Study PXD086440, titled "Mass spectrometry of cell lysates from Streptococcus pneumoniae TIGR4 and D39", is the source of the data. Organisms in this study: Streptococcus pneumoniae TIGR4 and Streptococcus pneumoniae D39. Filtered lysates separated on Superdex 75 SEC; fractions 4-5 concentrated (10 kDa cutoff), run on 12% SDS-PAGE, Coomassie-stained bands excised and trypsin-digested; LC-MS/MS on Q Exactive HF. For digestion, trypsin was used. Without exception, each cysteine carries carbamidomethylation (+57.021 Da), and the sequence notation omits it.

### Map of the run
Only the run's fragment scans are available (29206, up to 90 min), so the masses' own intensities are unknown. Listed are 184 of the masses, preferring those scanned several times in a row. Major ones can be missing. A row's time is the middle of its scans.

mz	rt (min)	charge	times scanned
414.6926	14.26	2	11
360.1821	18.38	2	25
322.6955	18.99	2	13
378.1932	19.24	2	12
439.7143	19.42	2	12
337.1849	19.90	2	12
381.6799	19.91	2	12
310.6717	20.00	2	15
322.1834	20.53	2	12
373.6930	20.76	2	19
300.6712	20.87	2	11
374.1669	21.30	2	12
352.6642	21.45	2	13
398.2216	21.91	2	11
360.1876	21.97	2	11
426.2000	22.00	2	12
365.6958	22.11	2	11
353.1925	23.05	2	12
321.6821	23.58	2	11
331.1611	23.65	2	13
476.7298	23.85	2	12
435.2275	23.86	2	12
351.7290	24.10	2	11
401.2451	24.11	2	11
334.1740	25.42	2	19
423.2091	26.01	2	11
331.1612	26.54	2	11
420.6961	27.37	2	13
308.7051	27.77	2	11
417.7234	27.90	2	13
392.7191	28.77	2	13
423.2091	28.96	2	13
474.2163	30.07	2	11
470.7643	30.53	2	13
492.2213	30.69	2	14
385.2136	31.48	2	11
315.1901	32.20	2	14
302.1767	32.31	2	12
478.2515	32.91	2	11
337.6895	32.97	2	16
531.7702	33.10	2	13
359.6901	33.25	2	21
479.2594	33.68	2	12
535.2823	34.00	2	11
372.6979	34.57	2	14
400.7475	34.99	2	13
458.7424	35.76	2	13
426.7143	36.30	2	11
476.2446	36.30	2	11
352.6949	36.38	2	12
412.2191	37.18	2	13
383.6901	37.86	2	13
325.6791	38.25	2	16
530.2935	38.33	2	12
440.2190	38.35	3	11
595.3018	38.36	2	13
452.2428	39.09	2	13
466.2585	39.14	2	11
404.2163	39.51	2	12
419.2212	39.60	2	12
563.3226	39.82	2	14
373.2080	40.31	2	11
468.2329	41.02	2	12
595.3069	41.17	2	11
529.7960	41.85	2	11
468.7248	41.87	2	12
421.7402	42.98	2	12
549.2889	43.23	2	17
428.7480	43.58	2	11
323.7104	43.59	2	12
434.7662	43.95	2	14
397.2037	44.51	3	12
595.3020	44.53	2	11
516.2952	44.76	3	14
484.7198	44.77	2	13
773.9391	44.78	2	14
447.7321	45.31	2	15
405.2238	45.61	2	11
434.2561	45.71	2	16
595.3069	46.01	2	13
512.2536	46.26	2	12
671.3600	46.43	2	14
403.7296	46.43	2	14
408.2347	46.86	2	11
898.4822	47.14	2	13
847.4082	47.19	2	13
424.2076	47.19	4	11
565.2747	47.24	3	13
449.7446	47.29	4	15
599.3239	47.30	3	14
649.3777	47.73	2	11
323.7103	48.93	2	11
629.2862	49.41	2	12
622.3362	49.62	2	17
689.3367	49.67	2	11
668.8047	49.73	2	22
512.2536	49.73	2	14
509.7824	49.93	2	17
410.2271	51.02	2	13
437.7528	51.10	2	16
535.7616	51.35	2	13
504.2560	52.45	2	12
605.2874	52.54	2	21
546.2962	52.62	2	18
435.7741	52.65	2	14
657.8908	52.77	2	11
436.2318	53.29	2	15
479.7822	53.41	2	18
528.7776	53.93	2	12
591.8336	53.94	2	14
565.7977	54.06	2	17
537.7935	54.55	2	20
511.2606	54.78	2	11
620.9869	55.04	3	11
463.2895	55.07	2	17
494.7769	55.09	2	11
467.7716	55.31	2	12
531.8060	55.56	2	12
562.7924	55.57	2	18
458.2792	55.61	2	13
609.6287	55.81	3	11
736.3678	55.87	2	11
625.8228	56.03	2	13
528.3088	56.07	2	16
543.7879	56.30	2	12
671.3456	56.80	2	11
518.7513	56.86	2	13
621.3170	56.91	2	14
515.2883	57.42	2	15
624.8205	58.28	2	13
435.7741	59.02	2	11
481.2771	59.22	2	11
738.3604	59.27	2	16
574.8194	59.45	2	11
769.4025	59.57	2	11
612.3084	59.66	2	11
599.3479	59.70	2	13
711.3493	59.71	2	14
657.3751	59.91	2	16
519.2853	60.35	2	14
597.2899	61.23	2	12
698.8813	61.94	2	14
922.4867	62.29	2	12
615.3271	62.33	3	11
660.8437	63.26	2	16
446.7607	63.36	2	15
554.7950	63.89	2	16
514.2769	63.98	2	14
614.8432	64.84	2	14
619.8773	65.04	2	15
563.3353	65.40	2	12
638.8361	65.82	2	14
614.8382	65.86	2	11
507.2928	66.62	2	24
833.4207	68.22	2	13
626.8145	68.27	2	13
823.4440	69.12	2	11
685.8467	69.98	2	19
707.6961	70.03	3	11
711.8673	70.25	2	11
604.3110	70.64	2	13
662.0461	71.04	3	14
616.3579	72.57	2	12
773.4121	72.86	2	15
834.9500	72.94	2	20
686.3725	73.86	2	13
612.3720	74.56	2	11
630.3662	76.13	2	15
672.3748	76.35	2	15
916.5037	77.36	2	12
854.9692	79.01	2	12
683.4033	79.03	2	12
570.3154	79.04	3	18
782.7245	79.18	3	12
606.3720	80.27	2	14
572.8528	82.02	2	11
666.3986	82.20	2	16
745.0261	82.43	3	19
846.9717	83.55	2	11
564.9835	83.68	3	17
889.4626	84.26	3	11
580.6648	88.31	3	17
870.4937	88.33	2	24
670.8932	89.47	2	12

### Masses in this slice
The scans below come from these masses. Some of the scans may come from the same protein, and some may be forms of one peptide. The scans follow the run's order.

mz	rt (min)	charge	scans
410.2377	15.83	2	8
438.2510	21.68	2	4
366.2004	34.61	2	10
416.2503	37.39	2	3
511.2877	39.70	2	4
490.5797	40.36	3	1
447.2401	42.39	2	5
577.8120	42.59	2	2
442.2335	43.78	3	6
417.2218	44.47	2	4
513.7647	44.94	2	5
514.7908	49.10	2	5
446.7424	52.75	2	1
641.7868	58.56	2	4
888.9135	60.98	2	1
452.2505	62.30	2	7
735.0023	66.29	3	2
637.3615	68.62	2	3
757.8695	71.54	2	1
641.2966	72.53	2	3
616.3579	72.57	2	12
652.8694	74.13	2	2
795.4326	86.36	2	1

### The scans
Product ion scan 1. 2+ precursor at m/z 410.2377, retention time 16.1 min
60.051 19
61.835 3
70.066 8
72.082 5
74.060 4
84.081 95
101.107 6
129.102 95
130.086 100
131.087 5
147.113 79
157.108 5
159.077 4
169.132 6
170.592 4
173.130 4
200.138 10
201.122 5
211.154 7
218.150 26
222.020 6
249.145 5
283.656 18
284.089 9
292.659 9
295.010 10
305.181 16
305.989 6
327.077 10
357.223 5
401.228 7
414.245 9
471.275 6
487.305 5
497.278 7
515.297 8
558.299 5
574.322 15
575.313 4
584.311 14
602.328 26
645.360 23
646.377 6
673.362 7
Candidates:
1) RVTGTSAK (0.99)
From: Small ribosomal subunit protein bS18 (rpsR, Q04JL0)
Peaks accounted for: y1-NH3 = 130.086, immonium K-NH3 = 84.081, y1-H2O = 129.102, y1 = 147.113, y2 = 218.150, b6 = 602.328, y7-H2O = 645.360, y3 = 305.181, b6-H2O = 584.311, y2-H2O = 200.138, b4 = 414.245, b6-H2O(2+) = 292.659, b5 = 515.297, parent-H2O(2+) = 401.228, b7 = 673.362, b5-H2O = 497.278, immonium K = 101.107, y1-NH3+i = 131.087, b5-H2O(2+) = 249.145, immonium V = 72.082, y2-NH3 = 201.122, b3 = 357.223, immonium T = 74.060, internal TG = 159.077

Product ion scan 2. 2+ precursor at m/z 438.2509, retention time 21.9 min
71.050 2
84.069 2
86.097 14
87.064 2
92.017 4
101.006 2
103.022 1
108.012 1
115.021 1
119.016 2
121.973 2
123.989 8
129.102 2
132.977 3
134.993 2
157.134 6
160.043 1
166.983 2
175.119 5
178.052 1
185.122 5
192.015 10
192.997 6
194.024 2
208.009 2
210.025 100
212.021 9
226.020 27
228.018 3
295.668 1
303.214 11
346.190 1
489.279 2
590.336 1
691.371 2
Candidates:
1) IATTADKR (0.99)
From: Oligopeptide transport system permease protein AmiC (amiC, P0A4M7)
Peaks accounted for: immonium L/I = 86.097, y2 = 303.214, a2 = 157.134, y1 = 175.119, y6 = 691.371, y4 = 489.279, y5(2+) = 295.668, y6(2+) = 346.190

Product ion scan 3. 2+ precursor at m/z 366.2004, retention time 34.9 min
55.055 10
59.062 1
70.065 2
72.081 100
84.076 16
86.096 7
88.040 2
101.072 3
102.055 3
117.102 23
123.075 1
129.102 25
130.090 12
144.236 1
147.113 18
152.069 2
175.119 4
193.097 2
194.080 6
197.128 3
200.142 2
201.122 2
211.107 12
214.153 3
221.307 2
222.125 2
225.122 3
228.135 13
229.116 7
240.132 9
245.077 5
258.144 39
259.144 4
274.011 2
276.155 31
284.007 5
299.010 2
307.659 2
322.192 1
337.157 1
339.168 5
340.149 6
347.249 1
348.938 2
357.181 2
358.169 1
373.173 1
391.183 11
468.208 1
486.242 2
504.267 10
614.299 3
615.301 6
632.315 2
Candidates: no confident match

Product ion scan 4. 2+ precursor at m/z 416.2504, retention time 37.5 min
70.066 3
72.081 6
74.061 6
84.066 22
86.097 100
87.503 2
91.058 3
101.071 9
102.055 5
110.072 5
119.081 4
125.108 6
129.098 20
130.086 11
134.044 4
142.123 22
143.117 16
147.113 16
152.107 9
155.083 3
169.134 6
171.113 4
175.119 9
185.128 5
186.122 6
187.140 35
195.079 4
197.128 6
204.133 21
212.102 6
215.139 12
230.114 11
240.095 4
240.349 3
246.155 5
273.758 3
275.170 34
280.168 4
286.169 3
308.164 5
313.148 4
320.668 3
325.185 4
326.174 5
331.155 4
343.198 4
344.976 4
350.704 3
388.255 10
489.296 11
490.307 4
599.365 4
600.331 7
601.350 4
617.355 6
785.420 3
Candidates:
1) LTQTIAGK (0.99)
From: Luciferase-like domain-containing protein (SPD_0249, A0A0H2ZLN3)
Peaks accounted for: immonium L/I = 86.097, y3 = 275.170, y2 = 204.133, y1 = 147.113, b2 = 215.139, internal TQ = 230.114, y5 = 489.296, y1-NH3 = 130.086, y4 = 388.255, immonium Q = 101.071, y6-NH3 = 600.331, internal TQ-H2O = 212.102, y6 = 617.355, b2-H2O = 197.128, y2-H2O = 186.122, immonium T = 74.061, internal IA = 185.128, b3-NH3 = 326.174, b3-H2O = 325.185, b3 = 343.198, y7-H2O(2+) = 350.704

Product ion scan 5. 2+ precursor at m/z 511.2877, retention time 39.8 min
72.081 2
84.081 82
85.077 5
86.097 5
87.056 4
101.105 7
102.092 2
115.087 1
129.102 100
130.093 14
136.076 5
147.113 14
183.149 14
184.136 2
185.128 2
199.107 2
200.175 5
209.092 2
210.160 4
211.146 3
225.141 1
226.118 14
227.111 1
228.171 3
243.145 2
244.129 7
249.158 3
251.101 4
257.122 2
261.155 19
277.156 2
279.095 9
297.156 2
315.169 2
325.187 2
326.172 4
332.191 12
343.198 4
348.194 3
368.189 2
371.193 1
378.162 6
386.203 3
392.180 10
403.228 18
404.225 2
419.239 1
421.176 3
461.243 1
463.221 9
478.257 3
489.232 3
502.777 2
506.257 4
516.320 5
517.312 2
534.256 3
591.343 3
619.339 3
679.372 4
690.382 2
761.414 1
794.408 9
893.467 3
Candidates:
1) KVDYIAANK (0.99)
From: Small ribosomal subunit protein bS18 (rpsR, Q04JL0)
Peaks accounted for: y1-H2O = 129.102, immonium K-NH3 = 84.081, y2 = 261.155, y4 = 403.228, y1 = 147.113, y3 = 332.191, internal DYI = 392.180, internal DYIA = 463.221, y7 = 794.408, y2-NH3 = 244.129, internal VDY = 378.162, immonium Y = 136.076, y5 = 516.320, immonium L/I = 86.097, a2 = 200.175, y6 = 679.372, b3-NH3 = 326.172, immonium N = 87.056, b4 = 506.257, b2-H2O = 210.160, b3 = 343.198, b4-NH3 = 489.232, b2 = 228.171, b2-NH3 = 211.146, b5 = 619.339, y8 = 893.467, y4-NH3 = 386.203, parent-NH3(2+) = 502.777, b3-H2O = 325.187, b6 = 690.382, y3-NH3 = 315.169, internal AAN = 257.122, immonium V = 72.081, y2-H2O = 243.145, b7 = 761.414

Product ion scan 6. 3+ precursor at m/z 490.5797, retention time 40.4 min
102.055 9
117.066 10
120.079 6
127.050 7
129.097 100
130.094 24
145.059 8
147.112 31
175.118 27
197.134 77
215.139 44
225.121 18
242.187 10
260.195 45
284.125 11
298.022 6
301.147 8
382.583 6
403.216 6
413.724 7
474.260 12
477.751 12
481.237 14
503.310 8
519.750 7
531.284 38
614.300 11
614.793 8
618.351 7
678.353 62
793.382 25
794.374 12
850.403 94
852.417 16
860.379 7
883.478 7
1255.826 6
Candidates:
1) EIGSEAGHADKDLK (0.99)
From: Luciferase-like domain-containing protein (SPD_0249, A0A0H2ZLN3)
Peaks accounted for: y2 = 260.195, a2 = 215.139, y1 = 147.112, b2-H2O = 225.121, y9(2+) = 477.751, y12(2+) = 614.300, y2-H2O = 242.187, a1 = 102.055, y4 = 503.310, y8 = 883.478, y5 = 618.351, y7(2+) = 413.724
Probable second peptide in the scan: KGDFGAVER, 2+, precursor 489.75. Ions: y1 = 175.118, y5 = 531.284, y6 = 678.353, y7 = 793.382, y8 = 850.403

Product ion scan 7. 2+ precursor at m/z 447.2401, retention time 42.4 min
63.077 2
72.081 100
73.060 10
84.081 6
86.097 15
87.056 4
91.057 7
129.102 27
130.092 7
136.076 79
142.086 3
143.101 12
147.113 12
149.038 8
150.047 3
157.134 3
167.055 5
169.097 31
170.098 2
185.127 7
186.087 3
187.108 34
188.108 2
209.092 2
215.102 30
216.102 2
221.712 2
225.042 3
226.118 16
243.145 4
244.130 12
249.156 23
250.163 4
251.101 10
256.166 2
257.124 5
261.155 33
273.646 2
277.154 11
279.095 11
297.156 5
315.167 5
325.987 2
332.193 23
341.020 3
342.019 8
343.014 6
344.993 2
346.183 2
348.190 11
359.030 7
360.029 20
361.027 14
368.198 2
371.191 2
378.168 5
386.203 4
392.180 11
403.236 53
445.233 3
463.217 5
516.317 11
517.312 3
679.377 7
Against scan 5, this peptide measures about 128.10 Da lighter. Shared peaks include that scan's y1, y2, y3, y4, y5 and y6. Shifted by that mass: that scan's b3 to 215.102 (b2 here), b4 to 378.168 (b3 here).
Candidates:
1) VDYIAANK (0.99)
From: Small ribosomal subunit protein bS18 (rpsR, Q04JL0)
Peaks accounted for: immonium V = 72.081, immonium Y = 136.076, y4 = 403.236, a2 = 187.108, y2 = 261.155, b2 = 215.102, y1-H2O = 129.102, y3 = 332.193, immonium L/I = 86.097, y2-NH3 = 244.130, y1 = 147.113, internal YIA = 348.190, y5 = 516.317, internal DY = 279.095, internal YI = 277.154, internal DYI = 392.180, internal DY-CO = 251.101, y6 = 679.377, internal IA = 185.127, immonium K-NH3 = 84.081, internal DYIA = 463.217, internal AAN = 257.124, y3-NH3 = 315.167, b3 = 378.168, y4-NH3 = 386.203, y2-H2O = 243.145, immonium N = 87.056, internal AN = 186.087, internal IA-CO = 157.134, internal IAA = 256.166

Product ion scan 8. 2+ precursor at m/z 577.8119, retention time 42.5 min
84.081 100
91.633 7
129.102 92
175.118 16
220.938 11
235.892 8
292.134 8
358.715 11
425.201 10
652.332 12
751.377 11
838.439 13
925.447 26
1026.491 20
Candidates:
1) KTSSVNIYSR (0.90)
From: Oligopeptide transport system permease protein AmiC (amiC, P0A4M7)
Peaks accounted for: immonium K-NH3 = 84.081, y1 = 175.118, y7 = 838.439, y5 = 652.332

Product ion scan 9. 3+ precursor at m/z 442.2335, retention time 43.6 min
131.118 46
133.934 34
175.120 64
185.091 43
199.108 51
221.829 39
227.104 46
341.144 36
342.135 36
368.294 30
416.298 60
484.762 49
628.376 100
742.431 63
Candidates:
1) IQDPENPDLKR (0.99)
From: Oligopeptide transport system permease protein AmiC (amiC, P0A4M7)
Peaks accounted for: y5 = 628.376, y1 = 175.120, y6 = 742.431, y3 = 416.298, internal PE-CO = 199.108, y8(2+) = 484.762, internal PE = 227.104, internal QDP = 341.144

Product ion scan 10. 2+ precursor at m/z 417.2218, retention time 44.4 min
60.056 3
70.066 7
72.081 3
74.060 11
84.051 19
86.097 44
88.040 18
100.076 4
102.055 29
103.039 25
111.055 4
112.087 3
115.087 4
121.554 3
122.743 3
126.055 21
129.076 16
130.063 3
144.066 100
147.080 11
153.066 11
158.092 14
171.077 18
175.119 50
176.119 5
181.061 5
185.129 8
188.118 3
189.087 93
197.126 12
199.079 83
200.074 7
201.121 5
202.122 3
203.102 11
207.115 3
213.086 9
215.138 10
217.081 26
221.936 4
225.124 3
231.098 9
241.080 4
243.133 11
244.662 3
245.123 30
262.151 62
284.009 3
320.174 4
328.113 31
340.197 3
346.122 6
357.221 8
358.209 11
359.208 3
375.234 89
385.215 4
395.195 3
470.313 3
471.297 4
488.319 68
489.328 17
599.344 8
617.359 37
Candidates:
1) DTELLSR (0.98)
From: Small ribosomal subunit protein bS18 (rpsR, Q04JL0)
Peaks accounted for: a2 = 189.087, y3 = 375.234, y4 = 488.319, y2 = 262.151, y1 = 175.119, immonium L/I = 86.097, y5 = 617.359, b3-H2O = 328.113, y2-NH3 = 245.123, immonium E = 102.055, b2 = 217.081, a1 = 88.040, y1-NH3 = 158.092, immonium T = 74.060, y3-NH3 = 358.209, internal TE-CO = 203.102, internal EL = 243.133, internal EL-CO = 215.138, internal TE-H2O = 213.086, internal TE = 231.098, y3-H2O = 357.221, y5-H2O = 599.344, b3 = 346.122, internal LS = 201.121, y4-NH3 = 471.297, y4-H2O = 470.313, internal EL-H2O = 225.124, immonium R-NH3 = 112.087, y4(2+) = 244.662

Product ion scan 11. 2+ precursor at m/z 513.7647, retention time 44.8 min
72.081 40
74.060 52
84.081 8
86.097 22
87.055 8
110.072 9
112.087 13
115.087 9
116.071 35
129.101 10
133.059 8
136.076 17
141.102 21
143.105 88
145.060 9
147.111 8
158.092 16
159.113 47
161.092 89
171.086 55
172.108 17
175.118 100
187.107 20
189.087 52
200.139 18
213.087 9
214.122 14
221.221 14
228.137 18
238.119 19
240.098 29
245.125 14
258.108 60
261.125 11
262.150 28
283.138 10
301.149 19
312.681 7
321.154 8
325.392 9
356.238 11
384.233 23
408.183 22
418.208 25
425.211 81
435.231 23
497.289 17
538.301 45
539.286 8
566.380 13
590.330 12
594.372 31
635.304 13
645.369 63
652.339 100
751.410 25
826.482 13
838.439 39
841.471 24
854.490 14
Against scan 8, this peptide measures about 128.09 Da lighter. The peaks in common include scan 8's y1, y5 and y7.
Candidates:
1) TSSVNIYSR (0.99)
From: Oligopeptide transport system permease protein AmiC (amiC, P0A4M7)
Peaks accounted for: y5 = 652.339, y1 = 175.118, a2 = 161.092, y3 = 425.211, b3-H2O = 258.108, a1 = 74.060, b2 = 189.087, internal SV-CO = 159.113, y4 = 538.301, immonium V = 72.081, y7 = 838.439, y2 = 262.150, y6 = 751.410, immonium L/I = 86.097, y3-NH3 = 408.183, internal SV = 187.107, internal SVN = 301.149, immonium Y = 136.076, y1-NH3 = 158.092, y2-NH3 = 245.125, immonium R-NH3 = 112.087, internal SVN-H2O = 283.138, immonium N = 87.055

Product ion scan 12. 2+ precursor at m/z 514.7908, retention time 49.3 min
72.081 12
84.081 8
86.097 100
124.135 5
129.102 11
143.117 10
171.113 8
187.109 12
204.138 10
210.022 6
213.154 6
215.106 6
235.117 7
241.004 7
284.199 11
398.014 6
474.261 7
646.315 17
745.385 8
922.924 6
Candidates:
1) IGIVGDNGVGK (0.99)
From: ABC transporter, ATP-binding protein (SP_1553, A0A0H2UR20)
Peaks accounted for: immonium L/I = 86.097, y7 = 646.315, immonium V = 72.081, y2-NH3 = 187.109, b3 = 284.199, y1-H2O = 129.102, a2 = 143.117, y2 = 204.138, immonium K-NH3 = 84.081, b2 = 171.113, y8 = 745.385, y5 = 474.261

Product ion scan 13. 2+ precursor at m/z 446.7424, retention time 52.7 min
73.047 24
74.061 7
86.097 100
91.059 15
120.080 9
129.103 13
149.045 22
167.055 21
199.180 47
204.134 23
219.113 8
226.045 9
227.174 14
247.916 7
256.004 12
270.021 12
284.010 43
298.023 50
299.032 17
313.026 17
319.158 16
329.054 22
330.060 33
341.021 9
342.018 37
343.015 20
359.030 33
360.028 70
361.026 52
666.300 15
Candidates:
1) ILAFEDGK (0.90)
From: ABC transporter, ATP-binding protein (SP_1553, A0A0H2UR20)
Peaks accounted for: immonium L/I = 86.097, a2 = 199.180, y2 = 204.134, y3 = 319.158, y6 = 666.300, b2 = 227.174, y1-H2O = 129.103, immonium F = 120.080

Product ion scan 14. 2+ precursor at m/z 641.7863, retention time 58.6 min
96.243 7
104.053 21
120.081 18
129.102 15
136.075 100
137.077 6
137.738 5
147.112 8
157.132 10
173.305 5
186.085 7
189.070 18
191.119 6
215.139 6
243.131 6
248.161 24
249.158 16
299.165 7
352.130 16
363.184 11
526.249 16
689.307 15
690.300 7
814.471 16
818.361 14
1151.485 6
Candidates:
1) MGYIEYYDTK (0.99)
From: Oligopeptide transport system permease protein AmiC (amiC, P0A4M7)
Peaks accounted for: immonium Y = 136.075, y2 = 248.161, immonium M = 104.053, b2 = 189.070, y4 = 526.249, b3 = 352.130, y1-H2O = 129.102, y5 = 689.307, y6 = 818.361, y3 = 363.184, y1 = 147.112, immonium Y+i = 137.077, internal IE = 243.131, internal IE-CO = 215.139

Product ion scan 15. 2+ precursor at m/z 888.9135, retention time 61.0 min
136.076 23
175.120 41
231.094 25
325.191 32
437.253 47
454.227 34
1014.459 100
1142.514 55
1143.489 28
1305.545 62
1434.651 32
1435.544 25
Candidates:
1) AGLTEYQGNYQDYVR (0.90)
From: ABC transporter, ATP-binding protein (SP_1553, A0A0H2UR20)
Peaks accounted for: y8 = 1014.459, y9 = 1142.514, y3 = 437.253, y1 = 175.120, b5-H2O = 454.227, b4-H2O = 325.191, y11 = 1434.651, immonium Y = 136.076

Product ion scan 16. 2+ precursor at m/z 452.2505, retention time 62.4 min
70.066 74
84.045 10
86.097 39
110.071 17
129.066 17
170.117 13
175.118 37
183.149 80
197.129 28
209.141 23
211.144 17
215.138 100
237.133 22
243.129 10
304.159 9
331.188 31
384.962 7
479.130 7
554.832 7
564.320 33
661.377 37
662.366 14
Candidates:
1) EIPIFER (0.95)
From: Oligopeptide transport system permease protein AmiC (amiC, P0A4M7)
Peaks accounted for: a2 = 215.138, internal IP-CO = 183.149, immonium P = 70.066, immonium L/I = 86.097, y1 = 175.118, y5 = 661.377, y4 = 564.320, y5(2+) = 331.188, internal IP = 211.144, immonium E-H2O = 84.045, b2 = 243.129, y2 = 304.159

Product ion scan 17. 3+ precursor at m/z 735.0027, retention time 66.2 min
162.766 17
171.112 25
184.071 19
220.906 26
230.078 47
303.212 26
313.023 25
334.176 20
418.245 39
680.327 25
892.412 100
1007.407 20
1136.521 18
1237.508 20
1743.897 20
Candidates:
1) NDYQIGYLTQDPDFDDRK (0.90)
From: ABC transporter, ATP-binding protein (SP_1553, A0A0H2UR20)
Peaks accounted for: y7 = 892.412, b2 = 230.078, y3 = 418.245, y2 = 303.212, y5 = 680.327, internal IG = 171.112, internal IGY = 334.176

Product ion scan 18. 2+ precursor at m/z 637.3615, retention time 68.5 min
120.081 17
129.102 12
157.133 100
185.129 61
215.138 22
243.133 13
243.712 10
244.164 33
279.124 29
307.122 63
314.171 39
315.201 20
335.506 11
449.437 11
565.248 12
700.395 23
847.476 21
Candidates:
1) AIELFGTQVAPK (0.99)
From: Luciferase-like domain-containing protein (SPD_0249, A0A0H2ZLN3)
Peaks accounted for: a2 = 157.133, b2 = 185.129, b3 = 314.171, y2 = 244.164, y7 = 700.395, internal IE-CO = 215.138, y8 = 847.476, y3 = 315.201, immonium F = 120.081, internal IE = 243.133, y1-H2O = 129.102

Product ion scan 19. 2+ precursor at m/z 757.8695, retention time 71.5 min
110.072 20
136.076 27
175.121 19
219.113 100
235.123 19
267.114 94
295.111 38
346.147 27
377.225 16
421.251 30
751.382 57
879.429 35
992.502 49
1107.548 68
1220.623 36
Candidates:
1) YMIDLQSQDFVR (0.99)
From: Oligopeptide transport system permease protein AmiC (amiC, P0A4M7)
Peaks accounted for: a2 = 267.114, y9 = 1107.548, y6 = 751.382, y8 = 992.502, b2 = 295.111, y10 = 1220.623, y7 = 879.429, y3 = 421.251, immonium Y = 136.076, y1 = 175.121

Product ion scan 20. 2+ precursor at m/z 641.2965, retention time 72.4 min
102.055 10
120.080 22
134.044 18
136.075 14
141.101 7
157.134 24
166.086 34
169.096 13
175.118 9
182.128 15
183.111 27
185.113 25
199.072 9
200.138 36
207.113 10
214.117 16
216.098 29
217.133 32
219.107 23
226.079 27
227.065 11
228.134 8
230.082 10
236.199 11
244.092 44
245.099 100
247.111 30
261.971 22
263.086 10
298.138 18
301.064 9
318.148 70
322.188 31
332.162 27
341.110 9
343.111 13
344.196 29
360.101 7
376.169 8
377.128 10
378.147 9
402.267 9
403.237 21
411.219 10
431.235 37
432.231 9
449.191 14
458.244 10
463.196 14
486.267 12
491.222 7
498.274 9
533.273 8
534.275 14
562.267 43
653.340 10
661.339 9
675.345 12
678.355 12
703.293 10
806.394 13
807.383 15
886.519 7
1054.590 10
Candidates:
1) VM(ox)ALMPFVNED (0.99)
From: Small ribosomal subunit protein bS18 (rpsR, Q04JL0)
Peaks accounted for: b3 = 318.148, b5 = 562.267, b4 = 431.235, b2 = 247.111, internal PFV = 344.196, b2-CH4SO = 183.111, internal M(ox)AL = 332.162, immonium F = 120.080, a4 = 403.237, y1 = 134.044, a5 = 534.275, b7 = 806.394, y6-NH3 = 703.293, y2 = 263.086, y3 = 377.128, immonium E = 102.055, b5-CH4SO = 498.274, internal MPF = 376.169, y3-NH3 = 360.101

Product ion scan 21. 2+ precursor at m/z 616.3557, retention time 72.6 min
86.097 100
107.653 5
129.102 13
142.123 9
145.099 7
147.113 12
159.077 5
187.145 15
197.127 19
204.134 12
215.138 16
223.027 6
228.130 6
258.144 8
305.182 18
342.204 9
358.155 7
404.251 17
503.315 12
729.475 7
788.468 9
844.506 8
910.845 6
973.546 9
Candidates: no confident match

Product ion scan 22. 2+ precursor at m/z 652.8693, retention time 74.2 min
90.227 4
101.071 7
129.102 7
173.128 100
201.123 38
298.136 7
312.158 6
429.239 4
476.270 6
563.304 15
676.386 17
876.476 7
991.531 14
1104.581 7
Candidates:
1) TVLDTVLSSELK (0.99)
From: ABC transporter, ATP-binding protein (SP_1553, A0A0H2UR20)
Peaks accounted for: a2 = 173.128, b2 = 201.123, y6 = 676.386, y5 = 563.304, y9 = 991.531, y1-H2O = 129.102, y4 = 476.270, b4 = 429.239

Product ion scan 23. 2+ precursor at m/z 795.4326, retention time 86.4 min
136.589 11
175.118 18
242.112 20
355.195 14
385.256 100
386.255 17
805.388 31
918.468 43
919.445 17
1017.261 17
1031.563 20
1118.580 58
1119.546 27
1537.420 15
Candidates:
1) LTSAVSILSSMDPIR (0.90)
From: Luciferase-like domain-containing protein (SPD_0249, A0A0H2ZLN3)
Peaks accounted for: y3 = 385.256, y10 = 1118.580, y8 = 918.468, y7 = 805.388, y9 = 1031.563, y1 = 175.118, b4-H2O = 355.195

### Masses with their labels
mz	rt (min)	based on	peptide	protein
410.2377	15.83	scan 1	RVTGTSAK	rpsR
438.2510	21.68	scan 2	IATTADKR	amiC
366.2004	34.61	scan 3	unknown	-
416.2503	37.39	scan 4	LTQTIAGK	Luciferase-like domain-containing protein (A0A0H2ZLN3)
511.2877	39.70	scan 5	KVDYIAANK	rpsR
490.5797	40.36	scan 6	EIGSEAGHADKDLK	Luciferase-like domain-containing protein (A0A0H2ZLN3)
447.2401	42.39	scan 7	VDYIAANK	rpsR
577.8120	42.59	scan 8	KTSSVNIYSR	amiC
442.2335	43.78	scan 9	IQDPENPDLKR	amiC
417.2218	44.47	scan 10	DTELLSR	rpsR
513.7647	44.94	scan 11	TSSVNIYSR	amiC
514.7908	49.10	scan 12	IGIVGDNGVGK	ABC transporter, ATP-binding protein (A0A0H2UR20)
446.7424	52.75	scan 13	ILAFEDGK	ABC transporter, ATP-binding protein (A0A0H2UR20)
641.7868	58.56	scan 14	MGYIEYYDTK	amiC
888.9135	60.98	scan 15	AGLTEYQGNYQDYVR	ABC transporter, ATP-binding protein (A0A0H2UR20)
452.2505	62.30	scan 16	EIPIFER	amiC
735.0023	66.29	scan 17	NDYQIGYLTQDPDFDDRK	ABC transporter, ATP-binding protein (A0A0H2UR20)
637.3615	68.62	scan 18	AIELFGTQVAPK	Luciferase-like domain-containing protein (A0A0H2ZLN3)
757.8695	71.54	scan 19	YMIDLQSQDFVR	amiC
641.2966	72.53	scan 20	VM(ox)ALMPFVNED	rpsR
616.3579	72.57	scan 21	unknown	-
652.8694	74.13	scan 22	TVLDTVLSSELK	ABC transporter, ATP-binding protein (A0A0H2UR20)
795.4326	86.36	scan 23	LTSAVSILSSMDPIR	Luciferase-like domain-containing protein (A0A0H2ZLN3)

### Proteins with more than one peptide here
- Scans 1, 5, 7, 10 and 20: 5 peptides of Small ribosomal subunit protein bS18 (rpsR, Q04JL0). These scans cover residues 14-22, 30-36, 48-55 and 69-79 of its 79 residues.
- Scans 2, 8, 9, 11, 14, 16 and 19: 7 peptides of Oligopeptide transport system permease protein AmiC (amiC, P0A4M7). These scans cover residues 46-53, 64-73, 125-131, 148-158, 236-245 and 382-393 of its 498 residues.
- Scans 4, 6, 18 and 23: 4 peptides of Luciferase-like domain-containing protein (SPD_0249, A0A0H2ZLN3). These scans cover residues 77-91, 156-163, 218-231 and 328-339 of its 349 residues.
- Scans 12, 13, 15, 17 and 22: 5 peptides of ABC transporter, ATP-binding protein (SP_1553, A0A0H2UR20). These scans cover residues 66-95, 228-242, 345-355 and 505-512 of its 623 residues.